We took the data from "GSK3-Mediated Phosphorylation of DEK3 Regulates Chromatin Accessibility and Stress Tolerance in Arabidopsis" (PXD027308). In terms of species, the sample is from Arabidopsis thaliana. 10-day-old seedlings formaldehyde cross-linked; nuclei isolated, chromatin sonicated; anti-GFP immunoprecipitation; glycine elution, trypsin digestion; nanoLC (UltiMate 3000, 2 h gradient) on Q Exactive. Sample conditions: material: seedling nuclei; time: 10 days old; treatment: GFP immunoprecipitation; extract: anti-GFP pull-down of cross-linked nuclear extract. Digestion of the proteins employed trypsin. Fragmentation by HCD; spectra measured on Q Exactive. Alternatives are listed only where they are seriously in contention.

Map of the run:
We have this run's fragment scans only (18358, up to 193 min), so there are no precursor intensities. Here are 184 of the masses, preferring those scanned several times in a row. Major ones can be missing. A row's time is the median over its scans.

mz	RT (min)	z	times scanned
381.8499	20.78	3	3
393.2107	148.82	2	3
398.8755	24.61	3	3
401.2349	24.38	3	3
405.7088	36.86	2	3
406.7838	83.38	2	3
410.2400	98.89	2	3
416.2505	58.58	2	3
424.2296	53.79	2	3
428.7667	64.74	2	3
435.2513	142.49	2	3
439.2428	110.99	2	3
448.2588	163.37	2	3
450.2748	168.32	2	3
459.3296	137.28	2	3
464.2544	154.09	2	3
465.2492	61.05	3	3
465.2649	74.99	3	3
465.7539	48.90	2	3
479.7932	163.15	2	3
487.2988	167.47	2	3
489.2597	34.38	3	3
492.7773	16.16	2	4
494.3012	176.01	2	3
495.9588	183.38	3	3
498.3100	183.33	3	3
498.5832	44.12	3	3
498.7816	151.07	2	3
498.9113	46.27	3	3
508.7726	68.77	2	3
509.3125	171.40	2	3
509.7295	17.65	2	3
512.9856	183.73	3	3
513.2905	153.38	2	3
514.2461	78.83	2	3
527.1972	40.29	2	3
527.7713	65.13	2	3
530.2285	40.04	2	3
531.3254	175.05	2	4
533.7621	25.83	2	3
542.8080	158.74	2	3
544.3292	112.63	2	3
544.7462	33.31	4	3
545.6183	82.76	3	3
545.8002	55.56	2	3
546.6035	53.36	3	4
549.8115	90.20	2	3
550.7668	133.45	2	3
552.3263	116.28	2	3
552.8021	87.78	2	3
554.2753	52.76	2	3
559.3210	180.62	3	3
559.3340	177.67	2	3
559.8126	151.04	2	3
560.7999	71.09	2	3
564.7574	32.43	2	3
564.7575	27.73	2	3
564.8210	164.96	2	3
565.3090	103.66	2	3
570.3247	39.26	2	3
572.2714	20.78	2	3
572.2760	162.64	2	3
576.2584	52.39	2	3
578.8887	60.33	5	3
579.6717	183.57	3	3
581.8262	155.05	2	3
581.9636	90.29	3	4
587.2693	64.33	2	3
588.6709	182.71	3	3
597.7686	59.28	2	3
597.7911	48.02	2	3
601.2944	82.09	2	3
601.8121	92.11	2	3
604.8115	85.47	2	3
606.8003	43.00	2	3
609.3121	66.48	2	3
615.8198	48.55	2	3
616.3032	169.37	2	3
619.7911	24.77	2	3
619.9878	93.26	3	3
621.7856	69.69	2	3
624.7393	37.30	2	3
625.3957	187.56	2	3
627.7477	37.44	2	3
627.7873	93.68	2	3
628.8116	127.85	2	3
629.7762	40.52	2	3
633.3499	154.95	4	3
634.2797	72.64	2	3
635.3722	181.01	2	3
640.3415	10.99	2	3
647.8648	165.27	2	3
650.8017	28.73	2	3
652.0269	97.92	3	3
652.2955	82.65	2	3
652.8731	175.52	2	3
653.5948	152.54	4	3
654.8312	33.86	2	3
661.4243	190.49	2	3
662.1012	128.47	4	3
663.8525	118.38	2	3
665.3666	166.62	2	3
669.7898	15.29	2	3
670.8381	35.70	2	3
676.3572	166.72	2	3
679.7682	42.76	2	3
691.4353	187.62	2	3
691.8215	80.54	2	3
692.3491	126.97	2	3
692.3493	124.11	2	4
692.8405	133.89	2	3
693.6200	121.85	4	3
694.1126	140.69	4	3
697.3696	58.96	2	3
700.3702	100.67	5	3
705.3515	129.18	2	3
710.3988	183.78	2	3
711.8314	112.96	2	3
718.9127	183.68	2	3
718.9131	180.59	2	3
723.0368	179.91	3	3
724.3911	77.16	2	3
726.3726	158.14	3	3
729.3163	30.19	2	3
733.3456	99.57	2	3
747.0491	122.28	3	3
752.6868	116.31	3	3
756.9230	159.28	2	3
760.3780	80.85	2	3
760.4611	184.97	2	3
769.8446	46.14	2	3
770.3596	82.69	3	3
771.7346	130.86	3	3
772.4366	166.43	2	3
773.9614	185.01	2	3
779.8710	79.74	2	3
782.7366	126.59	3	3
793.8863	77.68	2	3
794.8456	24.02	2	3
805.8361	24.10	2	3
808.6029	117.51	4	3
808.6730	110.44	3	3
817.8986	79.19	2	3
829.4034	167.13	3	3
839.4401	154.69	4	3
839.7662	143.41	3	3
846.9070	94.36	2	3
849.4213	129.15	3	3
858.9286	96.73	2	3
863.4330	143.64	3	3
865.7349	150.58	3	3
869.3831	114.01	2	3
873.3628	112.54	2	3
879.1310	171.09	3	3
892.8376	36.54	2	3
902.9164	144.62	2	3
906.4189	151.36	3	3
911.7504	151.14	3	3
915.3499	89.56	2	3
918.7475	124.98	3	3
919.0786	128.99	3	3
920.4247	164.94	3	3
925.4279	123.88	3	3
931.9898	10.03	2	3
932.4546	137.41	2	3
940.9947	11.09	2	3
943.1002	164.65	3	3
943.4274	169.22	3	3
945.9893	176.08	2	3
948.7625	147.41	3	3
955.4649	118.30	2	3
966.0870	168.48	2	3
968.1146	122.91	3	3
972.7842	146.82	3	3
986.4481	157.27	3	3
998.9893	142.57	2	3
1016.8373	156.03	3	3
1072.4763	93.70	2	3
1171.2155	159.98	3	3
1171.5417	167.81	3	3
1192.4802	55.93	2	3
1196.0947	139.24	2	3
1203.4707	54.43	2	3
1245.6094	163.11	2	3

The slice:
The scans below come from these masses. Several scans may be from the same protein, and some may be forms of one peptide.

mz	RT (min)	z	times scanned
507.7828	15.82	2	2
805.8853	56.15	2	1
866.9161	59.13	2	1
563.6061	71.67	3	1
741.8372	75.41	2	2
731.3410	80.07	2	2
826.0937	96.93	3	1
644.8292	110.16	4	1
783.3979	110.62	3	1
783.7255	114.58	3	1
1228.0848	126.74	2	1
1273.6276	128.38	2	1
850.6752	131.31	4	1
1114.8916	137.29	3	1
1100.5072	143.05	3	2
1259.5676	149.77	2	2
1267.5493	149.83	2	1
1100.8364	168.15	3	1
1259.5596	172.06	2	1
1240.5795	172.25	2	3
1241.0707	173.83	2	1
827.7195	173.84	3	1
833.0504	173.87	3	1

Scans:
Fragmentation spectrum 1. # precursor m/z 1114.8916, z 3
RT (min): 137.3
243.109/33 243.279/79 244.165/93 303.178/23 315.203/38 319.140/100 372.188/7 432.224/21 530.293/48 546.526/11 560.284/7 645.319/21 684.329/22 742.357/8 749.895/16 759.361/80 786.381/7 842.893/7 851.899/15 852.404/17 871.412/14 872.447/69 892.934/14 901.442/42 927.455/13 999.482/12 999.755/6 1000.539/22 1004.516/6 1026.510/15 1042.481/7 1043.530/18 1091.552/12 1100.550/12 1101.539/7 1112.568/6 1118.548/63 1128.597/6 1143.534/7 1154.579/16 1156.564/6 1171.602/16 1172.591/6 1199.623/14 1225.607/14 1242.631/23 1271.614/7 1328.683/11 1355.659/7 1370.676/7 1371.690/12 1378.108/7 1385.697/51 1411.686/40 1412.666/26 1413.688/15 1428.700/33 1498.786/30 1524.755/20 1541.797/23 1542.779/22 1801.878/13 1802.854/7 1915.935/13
Annotated peaks:
y2 +PK	244.165
y3 +A	315.203
y5 +SQ	530.293
y6 +D	645.319
y7 +N	759.361
y8 +L	872.447
y9 +K[+43.0058]	1043.530
y10 +Q	1171.602
y11 +A	1242.631
y12 +E	1371.690
y13 +G	1428.700
y14 +L	1541.797
b3 +NGF	319.140
b4 +I	432.224
b5 +Q	560.284
b10	1118.548
b16(2+)	851.899
b17 +V	1801.878
b17(2+)	901.442
y9-NH3	1026.510
y10-NH3	1154.579
y11-NH3	1225.607
y13-NH3	1411.686
y14-NH3	1524.755
b10-H2O	1100.550
b10-NH3	1101.539
b13-H2O	1412.666
b13-NH3	1413.688
b15-NH3(2+)	786.381
b16-H2O(2+)	842.893
b17-NH3(2+)	892.934
b20-NH3(2+)	1042.481
internal-SANV	372.188
b16(2+) iso1	852.404
Candidate: NGFIQSLKDDPSQSANVLGEAQK[+43.0058]LNDSQAPK
Confidence in the match: 0.90
Lower-ranked matches: none found

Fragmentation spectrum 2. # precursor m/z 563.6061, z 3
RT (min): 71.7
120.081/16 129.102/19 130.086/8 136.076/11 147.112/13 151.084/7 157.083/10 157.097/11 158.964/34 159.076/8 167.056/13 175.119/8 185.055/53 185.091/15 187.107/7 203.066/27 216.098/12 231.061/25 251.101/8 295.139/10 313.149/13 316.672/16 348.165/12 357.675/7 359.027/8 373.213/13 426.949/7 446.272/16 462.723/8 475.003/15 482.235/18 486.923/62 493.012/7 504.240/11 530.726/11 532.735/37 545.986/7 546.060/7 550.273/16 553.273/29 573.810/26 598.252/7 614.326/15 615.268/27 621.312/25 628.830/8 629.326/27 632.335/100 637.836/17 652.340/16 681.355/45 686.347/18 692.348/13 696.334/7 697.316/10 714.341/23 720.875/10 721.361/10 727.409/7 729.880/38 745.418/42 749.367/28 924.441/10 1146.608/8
Annotated peaks: no ion series assigned
Candidate: no peptide assigned

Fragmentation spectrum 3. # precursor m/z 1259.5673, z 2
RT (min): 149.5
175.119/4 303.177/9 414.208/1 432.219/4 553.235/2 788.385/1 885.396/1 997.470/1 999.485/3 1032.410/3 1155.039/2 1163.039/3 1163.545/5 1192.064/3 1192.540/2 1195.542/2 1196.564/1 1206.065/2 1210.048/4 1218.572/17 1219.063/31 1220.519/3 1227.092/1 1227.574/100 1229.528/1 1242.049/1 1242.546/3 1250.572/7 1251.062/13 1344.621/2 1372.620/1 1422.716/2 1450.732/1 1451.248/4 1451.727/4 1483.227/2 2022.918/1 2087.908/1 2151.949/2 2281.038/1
Annotated peaks:
y1 +R	175.119
y2 +Q	303.177
y3 +E	432.219
y6 +LNE	788.385
y8 +PN	999.485
b8	1032.410
b11 +ILN	1372.620
y3-H2O	414.208
y7-NH3	885.396
y10-CH4SO	1196.564
y10-H2O	1242.546
b17-CH4SO	2022.918
b18-CH4SO	2151.949
a11	1344.621
p-CH4SO(2+)	1227.574
p-H2O(2+)	1250.572
p-NH3(2+)	1251.062
Candidate: EQQNAFYEILNM[+15.9949]PNLNEEQR + a sodium ion in place of a proton (+21.982 Da) (site open)
Confidence in the match: 0.40
Lower-ranked matches: none found

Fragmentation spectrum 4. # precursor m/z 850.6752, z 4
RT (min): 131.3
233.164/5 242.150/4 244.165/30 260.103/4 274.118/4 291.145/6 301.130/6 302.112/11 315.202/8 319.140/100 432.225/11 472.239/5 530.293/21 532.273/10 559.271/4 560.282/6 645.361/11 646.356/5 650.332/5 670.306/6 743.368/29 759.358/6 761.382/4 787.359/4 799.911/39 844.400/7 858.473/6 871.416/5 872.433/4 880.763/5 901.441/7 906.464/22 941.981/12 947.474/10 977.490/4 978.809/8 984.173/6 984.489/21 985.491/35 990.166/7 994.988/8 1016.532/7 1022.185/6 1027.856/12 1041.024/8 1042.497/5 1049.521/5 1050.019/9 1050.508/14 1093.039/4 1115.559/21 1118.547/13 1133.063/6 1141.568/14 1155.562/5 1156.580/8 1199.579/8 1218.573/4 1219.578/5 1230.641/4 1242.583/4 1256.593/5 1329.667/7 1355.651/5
Annotated peaks: no ion series assigned
Candidate: no peptide assigned

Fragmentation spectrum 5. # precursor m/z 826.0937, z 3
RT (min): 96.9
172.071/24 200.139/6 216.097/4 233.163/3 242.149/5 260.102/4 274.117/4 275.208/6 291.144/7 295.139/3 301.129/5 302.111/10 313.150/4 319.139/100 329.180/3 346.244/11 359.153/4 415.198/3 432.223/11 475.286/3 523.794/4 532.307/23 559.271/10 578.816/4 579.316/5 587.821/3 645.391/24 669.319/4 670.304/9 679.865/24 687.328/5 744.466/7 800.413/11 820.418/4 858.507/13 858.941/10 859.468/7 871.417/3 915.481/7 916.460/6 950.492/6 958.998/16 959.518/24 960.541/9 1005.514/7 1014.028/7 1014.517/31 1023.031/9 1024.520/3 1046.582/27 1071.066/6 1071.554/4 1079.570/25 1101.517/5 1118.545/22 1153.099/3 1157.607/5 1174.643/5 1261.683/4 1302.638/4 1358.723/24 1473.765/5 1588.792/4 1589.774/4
Annotated peaks:
y2 +KK	275.208
y3 +A	346.244
y4 +E	475.286
y5 +G	532.307
y6 +L	645.391
y7 +V	744.466
y8 +N	858.507
y10 +ST	1046.582
y10(2+)	523.794
y11 +Q	1174.643
y11(2+)	587.821
y12 +S	1261.683
y13 +P	1358.723
y13(2+)	679.865
y14 +D	1473.765
y15 +D	1588.792
y16(2+) +K	858.941
y17(2+) +L	915.481
y18(2+) +S	958.998
y19(2+) +Q	1023.031
y20(2+) +I	1079.570
y21(2+) +F	1153.099
b2 +NG	172.071
b3 +F	319.139
b4 +I	432.223
b10	1118.545
b12 +PS	1302.638
y11-NH3	1157.607
y11-H2O(2+)	578.816
y11-NH3(2+)	579.316
y18-NH3(2+)	950.492
y19-H2O(2+)	1014.028
y19-NH3(2+)	1014.517
y20-NH3(2+)	1071.066
b3-H2O	301.129
b3-NH3	302.111
b4-NH3	415.198
a3	291.144
p-NH3(3+)	820.418
internal-AK	200.139
internal-QS	216.097
internal-IQ	242.149
internal-PSQ-H2O	295.139
internal-PSQ	313.150
internal-IQS	329.180
internal-KDD	359.153
Candidate: NGFIQSLKDDPSQSTNVLGEAKK
Confidence in the match: 0.99
Lower-ranked matches: none found

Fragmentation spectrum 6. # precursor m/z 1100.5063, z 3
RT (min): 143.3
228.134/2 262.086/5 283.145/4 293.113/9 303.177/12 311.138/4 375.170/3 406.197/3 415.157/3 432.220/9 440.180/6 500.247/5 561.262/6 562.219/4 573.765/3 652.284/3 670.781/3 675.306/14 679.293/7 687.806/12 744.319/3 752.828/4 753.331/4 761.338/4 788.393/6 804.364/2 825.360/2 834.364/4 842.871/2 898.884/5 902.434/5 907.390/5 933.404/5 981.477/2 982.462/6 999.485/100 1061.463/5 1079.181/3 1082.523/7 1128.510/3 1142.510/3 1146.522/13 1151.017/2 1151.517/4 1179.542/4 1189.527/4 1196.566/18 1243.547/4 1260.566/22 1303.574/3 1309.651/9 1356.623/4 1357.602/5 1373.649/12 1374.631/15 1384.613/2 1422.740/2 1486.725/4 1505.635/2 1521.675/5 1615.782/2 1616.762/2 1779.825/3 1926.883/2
Annotated peaks:
y2 +QR	303.177
y3 +E	432.220
y4 +E	561.262
y5 +N	675.306
y6 +L	788.393
y7 +N	902.434
y8 +P	999.485
y8(2+)	500.247
y9 +M[+15.9949]	1146.522
y9(2+)	573.765
y10 +N	1260.566
y11 +L	1373.649
y12 +I	1486.725
y13 +E	1615.782
b4	415.157
b7 +FNK	804.364
b8 +E	933.404
b9 +Q	1061.463
b10 +Q	1189.527
b11 +N	1303.574
b11(2+)	652.284
b12(2+) +A	687.806
b13 +F	1521.675
b13(2+)	761.338
b14(2+) +Y	842.871
b15(2+) +E	907.390
b19(2+)	1151.017
y8-H2O	981.477
y8-NH3	982.462
y9-CH4SO	1082.523
y9-H2O	1128.510
y10-CH4SO	1196.566
y10-NH3	1243.547
y11-CH4SO	1309.651
y11-NH3	1356.623
y12-CH4SO	1422.740
b12-NH3(2+)	679.293
b13-NH3(2+)	752.828
b14-NH3(2+)	834.364
b15-NH3(2+)	898.884
b19-NH3(2+)	1142.510
p-CH4SO(3+)	1079.181
internal-LN	228.134
internal-NM[+15.9949]	262.086
internal-FY-CO	283.145
internal-YE	293.113
internal-FY	311.138
internal-LNM[+15.9949]	375.170
internal-YEI	406.197
internal-FYE	440.180
b13-NH3(2+) iso1	753.331
b19(2+) iso1	1151.517
Candidate: ADNNFNKEQQNAFYEILNM[+15.9949]PNLNEEQR
Confidence in the match: 0.99
Lower-ranked matches: none found

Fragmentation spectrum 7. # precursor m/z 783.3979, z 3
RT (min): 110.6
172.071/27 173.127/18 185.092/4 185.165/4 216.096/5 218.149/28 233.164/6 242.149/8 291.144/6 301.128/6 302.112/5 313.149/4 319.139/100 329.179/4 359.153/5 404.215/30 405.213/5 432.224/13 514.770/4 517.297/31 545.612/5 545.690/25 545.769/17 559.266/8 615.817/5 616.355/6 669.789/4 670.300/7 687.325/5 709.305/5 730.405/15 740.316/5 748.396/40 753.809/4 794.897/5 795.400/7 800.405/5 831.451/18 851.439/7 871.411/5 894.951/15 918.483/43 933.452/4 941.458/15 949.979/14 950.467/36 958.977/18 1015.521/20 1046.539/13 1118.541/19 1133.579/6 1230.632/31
Against scan 5, the neutral mass is about 128.09 Da lighter. Shared peaks include scan 5's b2, b3, b4 and b10. Moved by the same mass: that scan's y5 to 404.215 (y4 here), y6 to 517.297 (y5 here), y8 to 730.405 (y7 here), y10 to 918.483 (y9 here), y11 to 1046.539 (y10 here).
Annotated peaks:
y2 +AK	218.149
y4 +GE	404.215
y5 +L	517.297
y7 +NV	730.405
y8 +T	831.451
y9 +S	918.483
y10 +Q	1046.539
y11 +S	1133.579
y12 +P	1230.632
y12(2+)	615.817
y15(2+) +KDD	794.897
y16(2+) +L	851.439
y17(2+) +S	894.951
y18(2+) +Q	958.977
y19(2+) +I	1015.521
b2 +NG	172.071
b3 +F	319.139
b4 +I	432.224
b10	1118.541
y3-H2O	329.179
y10-H2O(2+)	514.770
y18-H2O(2+)	949.979
y18-NH3(2+)	950.467
b3-H2O	301.128
b3-NH3	302.112
a3	291.144
internal-PS	185.092
internal-QS	216.096
internal-IQ	242.149
internal-PSQ	313.149
internal-KDD	359.153
y15(2+) iso1	795.400
Candidate: NGFIQSLKDDPSQSTNVLGEAK
Confidence in the match: 0.99
Lower-ranked matches: none found

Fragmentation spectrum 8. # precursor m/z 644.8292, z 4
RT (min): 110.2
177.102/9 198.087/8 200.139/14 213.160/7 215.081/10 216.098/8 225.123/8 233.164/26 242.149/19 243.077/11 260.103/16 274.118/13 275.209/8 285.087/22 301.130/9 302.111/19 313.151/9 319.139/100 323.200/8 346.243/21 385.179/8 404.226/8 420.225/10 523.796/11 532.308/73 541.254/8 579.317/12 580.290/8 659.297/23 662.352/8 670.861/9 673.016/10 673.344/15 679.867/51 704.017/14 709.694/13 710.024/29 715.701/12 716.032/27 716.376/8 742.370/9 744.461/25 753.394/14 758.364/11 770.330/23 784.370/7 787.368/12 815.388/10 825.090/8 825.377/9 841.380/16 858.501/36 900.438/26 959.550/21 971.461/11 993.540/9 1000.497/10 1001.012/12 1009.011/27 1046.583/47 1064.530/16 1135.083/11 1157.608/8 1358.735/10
Relative to scan 5, this peptide measures about 100.03 Da heavier. The peaks in common include scan 5's y3, y5, y7, y8, y10, y10(2+), y13 and y13(2+). Shifted by that mass, divided by the ion's charge: that scan's y18(2+) to 1009.011.
Annotated peaks:
y2 +KK	275.209
y3 +A	346.243
y5 +GE	532.308
y6(2+) +L	323.200
y7 +V	744.461
y8 +N	858.501
y9 +T	959.550
y10 +S	1046.583
y10(2+)	523.796
y13 +PSQ	1358.735
y13(2+)	679.867
y18(2+)	1009.011
y18(3+)	673.016
y19(3+) +Q	715.701
y20(3+) +I	753.394
b3 +NGF	319.139
y11-NH3	1157.608
y11-NH3(2+)	579.317
y13-H2O(2+)	670.861
y16-NH3(2+)	900.438
y18-NH3(2+)	1000.497
y19-NH3(2+)	1064.530
b3-H2O	301.130
b3-NH3	302.111
internal-QS-H2O	198.087
internal-AK	200.139
internal-VL	213.160
internal-QS	216.098
internal-IQ	242.149
internal-PSQ	313.151
y18(3+) iso1	673.344
y19(3+) iso1	716.032
Candidate: NGFIQSLK[+100.0160]DDPSQSTNVLGEAKK
Confidence in the match: 0.80
Lower-ranked matches: none found

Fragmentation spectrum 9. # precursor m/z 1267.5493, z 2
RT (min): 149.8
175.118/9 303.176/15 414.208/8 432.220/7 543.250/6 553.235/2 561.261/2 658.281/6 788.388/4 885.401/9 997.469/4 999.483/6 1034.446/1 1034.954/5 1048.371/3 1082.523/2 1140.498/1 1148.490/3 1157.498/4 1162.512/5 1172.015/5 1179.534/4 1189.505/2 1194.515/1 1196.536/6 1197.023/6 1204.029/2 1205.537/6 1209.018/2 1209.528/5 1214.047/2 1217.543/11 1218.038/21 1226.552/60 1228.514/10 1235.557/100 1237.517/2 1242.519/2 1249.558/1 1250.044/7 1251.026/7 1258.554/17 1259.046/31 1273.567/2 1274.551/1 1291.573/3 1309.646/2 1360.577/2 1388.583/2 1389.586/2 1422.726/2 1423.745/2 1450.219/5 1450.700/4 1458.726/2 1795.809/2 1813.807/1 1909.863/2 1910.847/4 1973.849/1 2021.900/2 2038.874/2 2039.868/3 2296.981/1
Annotated peaks:
y1 +R	175.118
y2 +Q	303.176
y3 +E	432.220
y4 +E	561.261
y6 +LN	788.388
y8 +PN	999.483
b8	1048.371
b11 +ILN	1388.583
b16	1973.849
y3-H2O	414.208
y4-H2O	543.250
y5-NH3	658.281
y7-NH3	885.401
y9-CH4SO	1082.523
y11-CH4SO	1309.646
y12-CH4SO	1422.726
b17-CH4SO	2038.874
a11	1360.577
p-CH4SO(2+)	1235.557
p-H2O(2+)	1258.554
p-NH3(2+)	1259.046
b11 iso1	1389.586
b17-CH4SO iso1	2039.868
Candidate: EQQNAFYEILNM[+15.9949]PNLNEEQR and a calcium ion in place of two protons (+37.947 Da), position not fixed by the fragments
Confidence in the match: 0.40
Lower-ranked matches: none found

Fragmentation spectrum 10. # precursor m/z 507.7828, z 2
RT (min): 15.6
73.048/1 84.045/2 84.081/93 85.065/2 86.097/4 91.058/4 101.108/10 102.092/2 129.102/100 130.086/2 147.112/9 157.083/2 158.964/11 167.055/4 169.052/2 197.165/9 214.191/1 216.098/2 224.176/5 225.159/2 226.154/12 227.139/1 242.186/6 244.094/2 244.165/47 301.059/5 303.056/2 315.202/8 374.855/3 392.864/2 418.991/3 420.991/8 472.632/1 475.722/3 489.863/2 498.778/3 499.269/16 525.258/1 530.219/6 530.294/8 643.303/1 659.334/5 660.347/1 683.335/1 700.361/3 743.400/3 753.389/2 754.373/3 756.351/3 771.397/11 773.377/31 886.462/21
Annotated peaks:
y1 +K	147.112
y2 +P	244.165
y3 +A	315.202
y5 +SQ	530.294
y6 +E	659.334
y7 +N	773.377
y8 +L	886.462
b2 +KL	242.186
b6	700.361
b7 +A	771.397
y1-H2O	129.102
y1-NH3	130.086
y2-H2O	226.154
y2-NH3	227.139
y7-NH3	756.351
b2-H2O	224.176
b2-NH3	225.159
b6-NH3	683.335
b7-H2O	753.389
b7-NH3	754.373
a1	101.108
a2	214.191
a7	743.400
p-H2O(2+)	498.778
p-NH3(2+)	499.269
internal-SQ	216.098
internal-NE	244.094
Imm-E-H2O	84.045
Imm-K-NH3	84.081
Imm-L/I	86.097
Candidate: KLNESQAPK
Confidence in the match: 0.99
Lower-ranked matches: none found

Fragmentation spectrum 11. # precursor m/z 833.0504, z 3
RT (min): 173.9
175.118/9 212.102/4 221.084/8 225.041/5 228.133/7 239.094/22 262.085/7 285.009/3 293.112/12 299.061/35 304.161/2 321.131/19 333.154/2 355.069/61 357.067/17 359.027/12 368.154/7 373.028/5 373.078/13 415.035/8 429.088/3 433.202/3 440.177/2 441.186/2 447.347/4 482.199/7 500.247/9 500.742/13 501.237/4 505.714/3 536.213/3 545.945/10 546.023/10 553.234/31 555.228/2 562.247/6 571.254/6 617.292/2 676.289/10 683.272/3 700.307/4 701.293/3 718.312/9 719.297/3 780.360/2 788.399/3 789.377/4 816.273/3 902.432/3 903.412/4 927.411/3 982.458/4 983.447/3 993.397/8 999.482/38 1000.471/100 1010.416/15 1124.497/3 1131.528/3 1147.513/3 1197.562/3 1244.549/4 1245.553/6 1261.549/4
Annotated peaks:
y1 +R	175.118
y2 +Q[+0.9840]	304.161
y3 +E	433.202
y4 +E	562.247
y5 +N	676.289
y6 +L	789.377
y7 +N	903.412
y8 +P	1000.471
y8(2+)	500.742
y9 +M[+15.9949]	1147.513
y10 +N	1261.549
y16(2+)	999.482
b5	571.254
b6 +F	718.312
b8 +YE	1010.416
y8-H2O	982.458
y8-NH3	983.447
b3-H2O	368.154
b4-H2O	482.199
b5-H2O	553.234
b6-H2O	700.307
b6-NH3	701.293
b8-NH3	993.397
internal-PN	212.102
internal-LN	228.133
internal-NM[+15.9949]	262.085
internal-YE	293.112
internal-NAF	333.154
Candidate: EQQNAFYEILNM[+15.9949]PNLNEEQ[+0.9840]R
Confidence in the match: 0.99
Lower-ranked matches: none found

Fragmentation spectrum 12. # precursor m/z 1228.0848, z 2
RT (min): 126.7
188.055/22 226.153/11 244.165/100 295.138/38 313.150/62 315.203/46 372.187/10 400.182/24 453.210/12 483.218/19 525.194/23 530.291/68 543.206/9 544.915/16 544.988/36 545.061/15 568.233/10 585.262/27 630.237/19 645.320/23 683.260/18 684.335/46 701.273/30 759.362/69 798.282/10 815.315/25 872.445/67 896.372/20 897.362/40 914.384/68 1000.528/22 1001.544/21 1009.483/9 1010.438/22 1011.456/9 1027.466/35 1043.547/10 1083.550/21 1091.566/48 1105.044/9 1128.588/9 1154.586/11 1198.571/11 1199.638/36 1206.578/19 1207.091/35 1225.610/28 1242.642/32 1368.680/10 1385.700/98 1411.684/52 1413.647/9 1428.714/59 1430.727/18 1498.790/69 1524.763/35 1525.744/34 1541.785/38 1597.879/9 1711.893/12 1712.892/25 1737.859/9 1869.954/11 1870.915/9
Against scan 1, the neutral mass is about 887.50 Da lighter. Shared peaks include scan 1's y5, y6, y7, y8, y9, y11, y13 and y14. Shifted by that mass: scan 1's b17 to 914.384 (b9 here).
Annotated peaks:
y2 +PK	244.165
y3 +A	315.203
y5 +SQ	530.291
y6 +D	645.320
y7 +N	759.362
y8 +L	872.445
y9 +K[+43.0058]	1043.547
y11 +AQ	1242.642
y13 +GE	1428.714
y14 +L	1541.785
b5	543.206
b6 +S	630.237
b7 +A	701.273
b8 +N	815.315
b9 +V	914.384
b10 +L	1027.466
y2-H2O	226.153
y10-NH3	1154.586
y11-NH3	1225.610
y13-NH3	1411.684
y14-NH3	1524.763
y16-NH3	1737.859
b5-H2O	525.194
b7-H2O	683.260
b8-NH3	798.282
b9-H2O	896.372
b9-NH3	897.362
b10-NH3	1010.438
internal-PSQ-H2O	295.138
internal-PSQ	313.150
internal-SANV	372.187
internal-PSQS	400.182
internal-PSQSAN	585.262
Candidate: DDPSQSANVLGEAQK[+43.0058]LNDSQAPK
Confidence in the match: 0.85
Lower-ranked matches: none found

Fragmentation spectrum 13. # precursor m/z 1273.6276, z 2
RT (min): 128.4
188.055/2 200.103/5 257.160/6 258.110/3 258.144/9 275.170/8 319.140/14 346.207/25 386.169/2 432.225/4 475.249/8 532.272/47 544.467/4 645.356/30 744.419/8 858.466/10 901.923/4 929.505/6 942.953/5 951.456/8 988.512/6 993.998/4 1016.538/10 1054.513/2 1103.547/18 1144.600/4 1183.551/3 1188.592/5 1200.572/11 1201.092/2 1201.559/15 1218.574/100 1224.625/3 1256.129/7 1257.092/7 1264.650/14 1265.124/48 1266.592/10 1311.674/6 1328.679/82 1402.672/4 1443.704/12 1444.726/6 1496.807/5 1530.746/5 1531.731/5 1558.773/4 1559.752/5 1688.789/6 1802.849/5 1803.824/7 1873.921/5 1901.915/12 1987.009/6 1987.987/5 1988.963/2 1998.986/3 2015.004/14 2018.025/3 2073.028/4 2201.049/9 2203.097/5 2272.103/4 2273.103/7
Annotated peaks: no ion series assigned
Candidate: not identified

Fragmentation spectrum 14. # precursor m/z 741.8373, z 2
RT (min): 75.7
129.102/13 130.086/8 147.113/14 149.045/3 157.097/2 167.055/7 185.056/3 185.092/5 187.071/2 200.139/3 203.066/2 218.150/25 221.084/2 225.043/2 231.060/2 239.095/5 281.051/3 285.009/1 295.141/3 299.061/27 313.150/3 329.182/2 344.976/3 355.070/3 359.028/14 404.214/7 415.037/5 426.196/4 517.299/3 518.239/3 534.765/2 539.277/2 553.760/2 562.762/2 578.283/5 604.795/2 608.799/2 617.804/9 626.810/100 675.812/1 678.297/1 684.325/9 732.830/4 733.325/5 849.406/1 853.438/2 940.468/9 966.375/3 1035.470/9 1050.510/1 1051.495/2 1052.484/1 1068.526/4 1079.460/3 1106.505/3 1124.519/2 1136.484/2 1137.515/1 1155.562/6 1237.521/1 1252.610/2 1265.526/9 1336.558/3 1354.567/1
Annotated peaks: no ion series assigned
Candidate: unknown

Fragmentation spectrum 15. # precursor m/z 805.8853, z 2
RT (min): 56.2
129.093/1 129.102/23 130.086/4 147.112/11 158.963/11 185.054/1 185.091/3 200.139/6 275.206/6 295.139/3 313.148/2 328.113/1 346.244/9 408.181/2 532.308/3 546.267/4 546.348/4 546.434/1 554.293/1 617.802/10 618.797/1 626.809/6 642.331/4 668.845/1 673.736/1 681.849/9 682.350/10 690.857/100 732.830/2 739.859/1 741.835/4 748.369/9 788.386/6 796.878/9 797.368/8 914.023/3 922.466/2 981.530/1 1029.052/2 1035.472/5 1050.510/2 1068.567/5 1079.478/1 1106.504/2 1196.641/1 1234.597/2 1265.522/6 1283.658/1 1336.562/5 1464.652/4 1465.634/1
Annotated peaks:
y1 +K	147.112
y2 +K	275.206
y3 +A	346.244
y5 +GE[+21.9819]	554.293
y9	981.530
y10 +S	1068.567
y12 +SQ	1283.658
y12(2+)	642.331
y13(2+) +P	690.857
y14(2+) +D	748.369
b3 +DDP	328.113
b12	1265.522
b13 +A	1336.562
b14 +K	1464.652
b14(2+)	732.830
y1-H2O	129.102
y1-NH3	130.086
y13-H2O(2+)	681.849
y13-NH3(2+)	682.350
y14-NH3(2+)	739.859
p-H2O(2+)	796.878
p-NH3(2+)	797.368
internal-PS	185.091
internal-AK	200.139
internal-PSQ-H2O	295.139
internal-PSQ	313.148
internal-GE[+21.9819]AK	408.181
Candidate: DDPSQSTNVLGEAKK plus a sodium ion in place of a proton (+21.982 Da), site not determined
Confidence in the match: 0.90
Lower-ranked matches: none found

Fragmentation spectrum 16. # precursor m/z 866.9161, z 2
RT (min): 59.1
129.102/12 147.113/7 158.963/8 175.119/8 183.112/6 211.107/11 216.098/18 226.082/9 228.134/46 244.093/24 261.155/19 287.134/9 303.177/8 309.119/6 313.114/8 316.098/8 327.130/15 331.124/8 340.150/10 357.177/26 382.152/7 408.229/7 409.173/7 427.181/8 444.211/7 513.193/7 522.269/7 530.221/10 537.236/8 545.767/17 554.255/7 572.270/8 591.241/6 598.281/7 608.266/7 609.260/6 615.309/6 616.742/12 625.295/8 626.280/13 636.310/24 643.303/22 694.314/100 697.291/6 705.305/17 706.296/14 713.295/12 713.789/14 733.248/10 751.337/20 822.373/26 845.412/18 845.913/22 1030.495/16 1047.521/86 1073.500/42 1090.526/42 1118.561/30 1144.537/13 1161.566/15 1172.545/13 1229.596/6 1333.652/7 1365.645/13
Annotated peaks:
y1 +K	147.113
y2 +N	261.155
y4 +NF	522.269
y5 +N	636.310
y6 +D	751.337
y7 +A	822.373
y9 +PK[+43.0058]	1090.526
y9(2+)	545.767
y10 +A	1161.566
b2 +LN	228.134
b3 +E	357.177
b4 +S	444.211
b5 +Q	572.270
b6 +A	643.303
y1-H2O	129.102
y9-NH3	1073.500
y10-NH3	1144.537
b2-NH3	211.107
b3-NH3	340.150
b4-NH3	427.181
b5-H2O	554.255
b6-H2O	625.295
b6-NH3	626.280
a6	615.309
internal-SQA	287.134
internal-NES-H2O	313.114
internal-NES	331.124
Candidate: LNESQAPK[+43.0058]ADNNFNK
Confidence in the match: 0.90
Lower-ranked matches: none found

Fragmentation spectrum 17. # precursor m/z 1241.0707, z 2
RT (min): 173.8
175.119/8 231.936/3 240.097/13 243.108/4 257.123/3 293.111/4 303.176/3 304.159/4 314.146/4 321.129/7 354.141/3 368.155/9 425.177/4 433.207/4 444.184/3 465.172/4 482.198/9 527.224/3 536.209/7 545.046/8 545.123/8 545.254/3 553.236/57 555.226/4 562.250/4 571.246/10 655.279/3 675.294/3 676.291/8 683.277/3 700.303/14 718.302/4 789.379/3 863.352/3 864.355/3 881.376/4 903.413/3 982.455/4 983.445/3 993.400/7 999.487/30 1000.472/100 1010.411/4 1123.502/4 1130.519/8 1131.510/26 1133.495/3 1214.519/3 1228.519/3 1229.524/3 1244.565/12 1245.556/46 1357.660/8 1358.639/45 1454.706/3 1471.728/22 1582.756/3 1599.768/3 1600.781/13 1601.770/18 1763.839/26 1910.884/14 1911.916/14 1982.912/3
Against scan 11, this peptide measures about 16.00 Da lighter. Shared peaks include scan 11's y1, y2, y3, y4, y5, y6, y7 and y8. Moved by the same mass: that scan's y9 to 1131.510, y10 to 1245.556.
Annotated peaks:
y1 +R	175.119
y2 +Q[+0.9840]	304.159
y3 +E	433.207
y4 +E	562.250
y5 +N	676.291
y6 +L	789.379
y7 +N	903.413
y8 +P	1000.472
y9 +M	1131.510
y10 +N	1245.556
y11 +L	1358.639
y12 +I	1471.728
y13 +E	1600.781
y14 +Y	1763.839
y15 +F	1910.884
b5	571.246
b6 +F	718.302
b7 +Y	881.376
b8 +E	1010.411
b9 +I	1123.502
y8-H2O	982.455
y8-NH3	983.445
y10-NH3	1228.519
y12-NH3	1454.706
y13-H2O	1582.756
b2-H2O	240.097
b3-H2O	368.155
b4-H2O	482.198
b5-H2O	553.236
b6-H2O	700.303
b7-H2O	863.352
b7-NH3	864.355
b8-NH3	993.400
internal-QN	243.108
internal-QQ	257.123
internal-YE	293.111
internal-QNA	314.146
y10-NH3 iso1	1229.524
Candidate: EQQNAFYEILNMPNLNEEQ[+0.9840]R
Confidence in the match: 0.95
Lower-ranked matches: none found

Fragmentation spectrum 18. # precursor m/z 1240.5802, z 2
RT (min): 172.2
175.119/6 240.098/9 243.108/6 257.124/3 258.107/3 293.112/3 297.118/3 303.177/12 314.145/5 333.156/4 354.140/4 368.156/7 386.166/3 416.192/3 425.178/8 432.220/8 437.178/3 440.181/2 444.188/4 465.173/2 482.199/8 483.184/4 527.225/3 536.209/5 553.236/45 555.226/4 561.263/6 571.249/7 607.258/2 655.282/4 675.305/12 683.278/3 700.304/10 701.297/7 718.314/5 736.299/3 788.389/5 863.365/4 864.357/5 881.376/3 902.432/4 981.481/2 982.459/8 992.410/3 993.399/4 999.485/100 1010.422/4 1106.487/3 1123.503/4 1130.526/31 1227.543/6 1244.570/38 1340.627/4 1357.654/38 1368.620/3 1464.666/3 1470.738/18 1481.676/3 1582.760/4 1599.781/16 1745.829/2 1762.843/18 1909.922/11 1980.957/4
Compared with scan 17, this peptide measures about 0.98 Da lighter. The peaks in common include scan 17's b5, b6, b7, b8, b9 and y1. Moved by the same mass: scan 17's y2 to 303.177, y3 to 432.220, y4 to 561.263, y5 to 675.305, y6 to 788.389.
Annotated peaks:
y1 +R	175.119
y2 +Q	303.177
y3 +E	432.220
y4 +E	561.263
y5 +N	675.305
y6 +L	788.389
y7 +N	902.432
y8 +P	999.485
y9 +M	1130.526
y10 +N	1244.570
y11 +L	1357.654
y12 +I	1470.738
y13 +E	1599.781
y14 +Y	1762.843
y15 +F	1909.922
y16 +A	1980.957
b2 +EQ	258.107
b3 +Q	386.166
b5 +NA	571.249
b6 +F	718.314
b7 +Y	881.376
b8 +E	1010.422
b9 +I	1123.503
b12 +LNM	1481.676
y8-H2O	981.481
y8-NH3	982.459
y10-NH3	1227.543
y11-NH3	1340.627
y13-NH3	1582.760
y14-NH3	1745.829
b2-H2O	240.098
b3-H2O	368.156
b4-H2O	482.199
b4-NH3	483.184
b5-H2O	553.236
b6-H2O	700.304
b7-H2O	863.365
b7-NH3	864.357
b8-H2O	992.410
b8-NH3	993.399
b9-NH3	1106.487
internal-QN	243.108
internal-QQ	257.124
internal-YE	293.112
internal-QNA	314.145
internal-NAF	333.156
internal-FYE	440.181
Candidate: EQQNAFYEILNMPNLNEEQR
Confidence in the match: 0.99
Lower-ranked matches: none found

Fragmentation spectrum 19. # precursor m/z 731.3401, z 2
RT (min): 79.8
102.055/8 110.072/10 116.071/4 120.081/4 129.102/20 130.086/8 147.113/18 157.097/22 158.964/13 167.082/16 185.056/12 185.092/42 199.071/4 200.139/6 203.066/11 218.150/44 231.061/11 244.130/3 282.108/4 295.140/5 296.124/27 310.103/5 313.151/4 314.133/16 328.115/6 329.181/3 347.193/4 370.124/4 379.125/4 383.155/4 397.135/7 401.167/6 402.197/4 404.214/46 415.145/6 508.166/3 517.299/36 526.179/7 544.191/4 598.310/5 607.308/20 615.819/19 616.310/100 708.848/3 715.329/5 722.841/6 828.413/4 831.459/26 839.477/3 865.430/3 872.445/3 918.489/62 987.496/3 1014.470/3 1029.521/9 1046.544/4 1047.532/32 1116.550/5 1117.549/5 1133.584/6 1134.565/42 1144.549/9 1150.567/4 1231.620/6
Against scan 7, the neutral mass is about 886.51 Da lighter. The peaks in common include that scan's y2, y4, y5, y8 and y9.
Annotated peaks:
y1 +K	147.113
y2 +A	218.150
y3 +E	347.193
y4 +G	404.214
y5 +L	517.299
y8 +TNV	831.459
y9 +S	918.489
y10 +Q[+0.9840]	1047.532
y11 +S	1134.565
y12 +P	1231.620
y12(2+)	616.310
b2 +DD	231.061
b3 +P	328.115
b4 +S	415.145
b5 +Q[+0.9840]	544.191
y1-H2O	129.102
y1-NH3	130.086
y2-H2O	200.139
y3-H2O	329.181
y10-H2O	1029.521
y11-H2O	1116.550
y12-H2O(2+)	607.308
b3-H2O	310.103
b4-H2O	397.135
b5-H2O	526.179
a2	203.066
internal-PS-CO	157.097
internal-PS-H2O	167.082
internal-PS	185.092
internal-PSQ[+0.9840]-H2O	296.124
internal-PSQ[+0.9840]	314.133
internal-PSQ[+0.9840]S	401.167
internal-STNV	402.197
Imm-E	102.055
y11-H2O iso1	1117.549
Candidate: DDPSQ[+0.9840]STNVLGEAK
Confidence in the match: 0.99
Lower-ranked matches: none found

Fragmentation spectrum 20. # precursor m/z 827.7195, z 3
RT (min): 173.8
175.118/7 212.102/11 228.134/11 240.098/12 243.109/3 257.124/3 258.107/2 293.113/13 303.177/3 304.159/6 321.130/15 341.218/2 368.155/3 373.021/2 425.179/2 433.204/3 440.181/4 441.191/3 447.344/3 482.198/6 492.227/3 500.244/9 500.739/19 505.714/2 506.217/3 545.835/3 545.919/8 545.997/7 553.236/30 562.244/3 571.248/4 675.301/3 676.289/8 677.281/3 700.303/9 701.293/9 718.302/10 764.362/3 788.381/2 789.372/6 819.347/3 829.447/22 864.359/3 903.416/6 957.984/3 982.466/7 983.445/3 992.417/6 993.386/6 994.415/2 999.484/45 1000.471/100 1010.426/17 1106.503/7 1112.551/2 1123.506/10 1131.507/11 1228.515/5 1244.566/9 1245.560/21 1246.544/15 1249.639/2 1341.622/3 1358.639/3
Same neutral mass as scan 17, at another charge and at about the same time. Recurring here: scan 17's y4, y5, y6, y7, y8, y9, y10 and y11.
Annotated peaks:
y1 +R	175.118
y2 +Q[+0.9840]	304.159
y3 +E	433.204
y4 +E	562.244
y5 +N	676.289
y6 +L	789.372
y7 +N	903.416
y8 +P	1000.471
y8(2+)	500.739
y9 +M	1131.507
y10 +N	1245.560
y11 +L	1358.639
b2 +EQ	258.107
b5 +QNA	571.248
b8 +FYE	1010.426
b9 +I	1123.506
y8-H2O	982.466
y8-NH3	983.445
y8-NH3(2+)	492.227
y10-NH3	1228.515
y11-NH3	1341.622
b2-H2O	240.098
b3-H2O	368.155
b4-H2O	482.198
b5-H2O	553.236
b6-H2O	700.303
b6-NH3	701.293
b7-NH3	864.359
b8-H2O	992.417
b8-NH3	993.386
internal-PN	212.102
internal-LN	228.134
internal-QN	243.109
internal-QQ	257.124
internal-YE	293.113
internal-ILN	341.218
internal-FYE	440.181
Candidate: EQQNAFYEILNMPNLNEEQ[+0.9840]R
Confidence in the match: 0.95
Lower-ranked matches: none found

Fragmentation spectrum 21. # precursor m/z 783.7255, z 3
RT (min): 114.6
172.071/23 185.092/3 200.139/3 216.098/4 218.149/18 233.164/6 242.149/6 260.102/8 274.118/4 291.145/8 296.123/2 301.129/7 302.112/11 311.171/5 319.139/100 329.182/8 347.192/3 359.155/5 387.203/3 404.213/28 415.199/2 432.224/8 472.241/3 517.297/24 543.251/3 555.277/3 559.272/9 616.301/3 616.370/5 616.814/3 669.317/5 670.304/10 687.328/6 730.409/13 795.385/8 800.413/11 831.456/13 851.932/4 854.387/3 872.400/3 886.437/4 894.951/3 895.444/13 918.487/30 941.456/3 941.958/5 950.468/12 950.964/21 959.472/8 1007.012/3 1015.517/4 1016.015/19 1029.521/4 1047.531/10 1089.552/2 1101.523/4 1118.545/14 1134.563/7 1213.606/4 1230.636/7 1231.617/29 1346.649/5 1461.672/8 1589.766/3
Compared with scan 7, the neutral mass is about 0.98 Da heavier. The peaks in common include that scan's b4, b10, y2, y4, y5, y7, y8 and y9. Moved by the same mass, divided by the ion's charge: scan 7's y10 to 1047.531, y11 to 1134.563, y12 to 1231.617, y15(2+) to 795.385, y16(2+) to 851.932.
Annotated peaks:
y2 +AK	218.149
y3 +E	347.192
y4 +G	404.213
y5 +L	517.297
y6 +V	616.370
y7 +N	730.409
y8 +T	831.456
y9 +S	918.487
y10 +Q[+0.9840]	1047.531
y11 +S	1134.563
y12 +P	1231.617
y13 +D	1346.649
y14 +D	1461.672
y15 +K	1589.766
y15(2+)	795.385
y16(2+) +L	851.932
y17(2+) +S	895.444
y18(2+) +Q	959.472
y19(2+) +I	1016.015
y20(2+) +F	1089.552
b2 +NG	172.071
b3 +F	319.139
b4 +I	432.224
b10	1118.545
y2-H2O	200.139
y3-H2O	329.182
y10-H2O	1029.521
y11-NH3(2+)	559.272
y12-H2O	1213.606
y17-H2O(2+)	886.437
y18-H2O(2+)	950.468
y18-NH3(2+)	950.964
y19-H2O(2+)	1007.012
b3-H2O	301.129
b3-NH3	302.112
b4-NH3	415.199
b5-NH3	543.251
b10-NH3	1101.523
a3	291.145
internal-PS	185.092
internal-QS	216.098
internal-IQ	242.149
internal-KDD	359.155
internal-LKDD	472.241
Candidate: NGFIQSLKDDPSQ[+0.9840]STNVLGEAK
Confidence in the match: 0.99
Lower-ranked matches: none found

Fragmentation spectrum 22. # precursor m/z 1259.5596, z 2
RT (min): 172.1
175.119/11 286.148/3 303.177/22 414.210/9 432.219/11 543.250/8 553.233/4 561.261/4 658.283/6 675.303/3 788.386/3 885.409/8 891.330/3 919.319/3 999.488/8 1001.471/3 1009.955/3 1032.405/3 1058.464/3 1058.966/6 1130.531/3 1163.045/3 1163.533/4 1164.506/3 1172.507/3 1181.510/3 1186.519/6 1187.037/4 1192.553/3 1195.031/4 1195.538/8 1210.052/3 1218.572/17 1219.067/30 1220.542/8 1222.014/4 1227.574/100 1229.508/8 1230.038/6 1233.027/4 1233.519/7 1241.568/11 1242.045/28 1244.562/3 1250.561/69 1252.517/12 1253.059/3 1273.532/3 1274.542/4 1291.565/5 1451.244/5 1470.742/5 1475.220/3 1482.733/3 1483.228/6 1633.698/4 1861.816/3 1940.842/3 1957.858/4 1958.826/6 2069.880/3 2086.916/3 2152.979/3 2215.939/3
Annotated peaks: no ion series assigned
Candidate: unidentified

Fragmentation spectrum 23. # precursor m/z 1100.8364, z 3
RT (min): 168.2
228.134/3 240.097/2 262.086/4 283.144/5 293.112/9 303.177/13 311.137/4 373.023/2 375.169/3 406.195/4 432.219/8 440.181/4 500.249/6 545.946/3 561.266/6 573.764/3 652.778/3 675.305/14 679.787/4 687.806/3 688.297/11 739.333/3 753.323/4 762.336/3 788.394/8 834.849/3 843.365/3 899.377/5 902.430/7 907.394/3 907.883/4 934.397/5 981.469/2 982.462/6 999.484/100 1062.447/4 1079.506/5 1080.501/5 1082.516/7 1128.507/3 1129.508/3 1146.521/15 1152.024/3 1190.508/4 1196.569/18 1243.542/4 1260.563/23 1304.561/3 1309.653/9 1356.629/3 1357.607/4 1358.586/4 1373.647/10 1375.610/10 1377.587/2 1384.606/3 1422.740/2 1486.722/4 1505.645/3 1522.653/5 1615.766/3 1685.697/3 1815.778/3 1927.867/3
Annotated peaks:
y2 +QR	303.177
y3 +E	432.219
y4 +E	561.266
y5 +N	675.305
y6 +L	788.394
y7 +N	902.430
y8 +P	999.484
y8(2+)	500.249
y9 +M[+15.9949]	1146.521
y9(2+)	573.764
y10 +N	1260.563
y11 +L	1373.647
y12 +I	1486.722
y13 +E	1615.766
b8	934.397
b9 +Q	1062.447
b10 +Q	1190.508
b11 +N	1304.561
b11(2+)	652.778
b12(2+) +A	688.297
b13 +F	1522.653
b14(2+) +Y	843.365
b15(2+) +E	907.883
y8-H2O	981.469
y8-NH3	982.462
y9-CH4SO	1082.516
y9-H2O	1128.507
y10-CH4SO	1196.569
y10-NH3	1243.542
y11-CH4SO	1309.653
y11-NH3	1356.629
y12-CH4SO	1422.740
b12-NH3(2+)	679.787
b13-NH3(2+)	753.323
b14-NH3(2+)	834.849
b15-NH3(2+)	899.377
p-CH4SO(3+)	1079.506
internal-LN	228.134
internal-NM[+15.9949]	262.086
internal-FY-CO	283.144
internal-YE	293.112
internal-FY	311.137
internal-LNM[+15.9949]	375.169
internal-YEI	406.195
internal-FYE	440.181
y9-H2O iso1	1129.508
Candidate: ADNNFN[+0.9840]KEQQNAFYEILNM[+15.9949]PNLNEEQR
Confidence in the match: 0.35
Lower-ranked matches: ADNN[+0.9840]FNKEQQNAFYEILNM[+15.9949]PNLNEEQR (prob. 0.30); ADN[+0.9840]NFNKEQQNAFYEILNM[+15.9949]PNLNEEQR (prob. 0.30)

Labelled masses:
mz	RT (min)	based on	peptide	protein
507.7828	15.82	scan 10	KLNESQAPK	spa of Staphylococcus aureus, a contaminant
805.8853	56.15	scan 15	DDPSQSTNVLGEAKK with a sodium ion in place of a proton (+21.982 Da) (unlocalised)	spa of Staphylococcus aureus, a contaminant
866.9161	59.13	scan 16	LNESQAPK[+43.0058]ADNNFNK	spa of Staphylococcus aureus, a contaminant
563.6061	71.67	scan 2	not assigned	-
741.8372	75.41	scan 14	not assigned	-
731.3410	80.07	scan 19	DDPSQ[+0.9840]STNVLGEAK	spa of Staphylococcus aureus, a contaminant
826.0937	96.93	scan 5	NGFIQSLKDDPSQSTNVLGEAKK	spa of Staphylococcus aureus, a contaminant
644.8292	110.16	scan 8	NGFIQSLK[+100.0160]DDPSQSTNVLGEAKK (uncertain)	spa of Staphylococcus aureus, a contaminant, if the peptide is right
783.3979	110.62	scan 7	NGFIQSLKDDPSQSTNVLGEAK	spa of Staphylococcus aureus, a contaminant
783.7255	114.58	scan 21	NGFIQSLKDDPSQ[+0.9840]STNVLGEAK	spa of Staphylococcus aureus, a contaminant
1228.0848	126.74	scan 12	DDPSQSANVLGEAQK[+43.0058]LNDSQAPK	spa of Staphylococcus aureus, a contaminant
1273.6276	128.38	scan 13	not assigned	-
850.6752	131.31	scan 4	not assigned	-
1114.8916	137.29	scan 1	NGFIQSLKDDPSQSANVLGEAQK[+43.0058]LNDSQAPK	spa of Staphylococcus aureus, a contaminant
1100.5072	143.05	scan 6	ADNNFNKEQQNAFYEILNM[+15.9949]PNLNEEQR	spa of Staphylococcus aureus, a contaminant
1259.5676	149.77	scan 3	EQQNAFYEILNM[+15.9949]PNLNEEQR and a sodium ion in place of a proton (+21.982 Da), position not fixed by the fragments (only a guess)	spa of Staphylococcus aureus, a contaminant, if the peptide is right
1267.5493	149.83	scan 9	EQQNAFYEILNM[+15.9949]PNLNEEQR plus a calcium ion in place of two protons (+37.947 Da), site not determined (only a guess)	spa of Staphylococcus aureus, a contaminant, if the peptide is right
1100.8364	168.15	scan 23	ADNNFN[+0.9840]KEQQNAFYEILNM[+15.9949]PNLNEEQR (site uncertain)	spa of Staphylococcus aureus, a contaminant
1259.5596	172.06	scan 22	not assigned	-
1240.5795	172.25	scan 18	EQQNAFYEILNMPNLNEEQR	spa of Staphylococcus aureus, a contaminant
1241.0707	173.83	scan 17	EQQNAFYEILNMPNLNEEQ[+0.9840]R	spa of Staphylococcus aureus, a contaminant
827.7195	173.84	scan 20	EQQNAFYEILNMPNLNEEQ[+0.9840]R	spa of Staphylococcus aureus, a contaminant
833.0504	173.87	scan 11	EQQNAFYEILNM[+15.9949]PNLNEEQ[+0.9840]R	spa of Staphylococcus aureus, a contaminant

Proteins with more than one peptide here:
- Scans 1, 5, 6, 7, 10, 11, 12, 15, 16, 17, 18, 19, 20, 21 and 23: 10 peptides of Immunoglobulin G-binding protein A (spa, P38507, Staphylococcus aureus), a common contaminant. These scans cover residues 62-92 and 123-180 of its 508 residues. Scans 3, 8 and 9 may belong here too.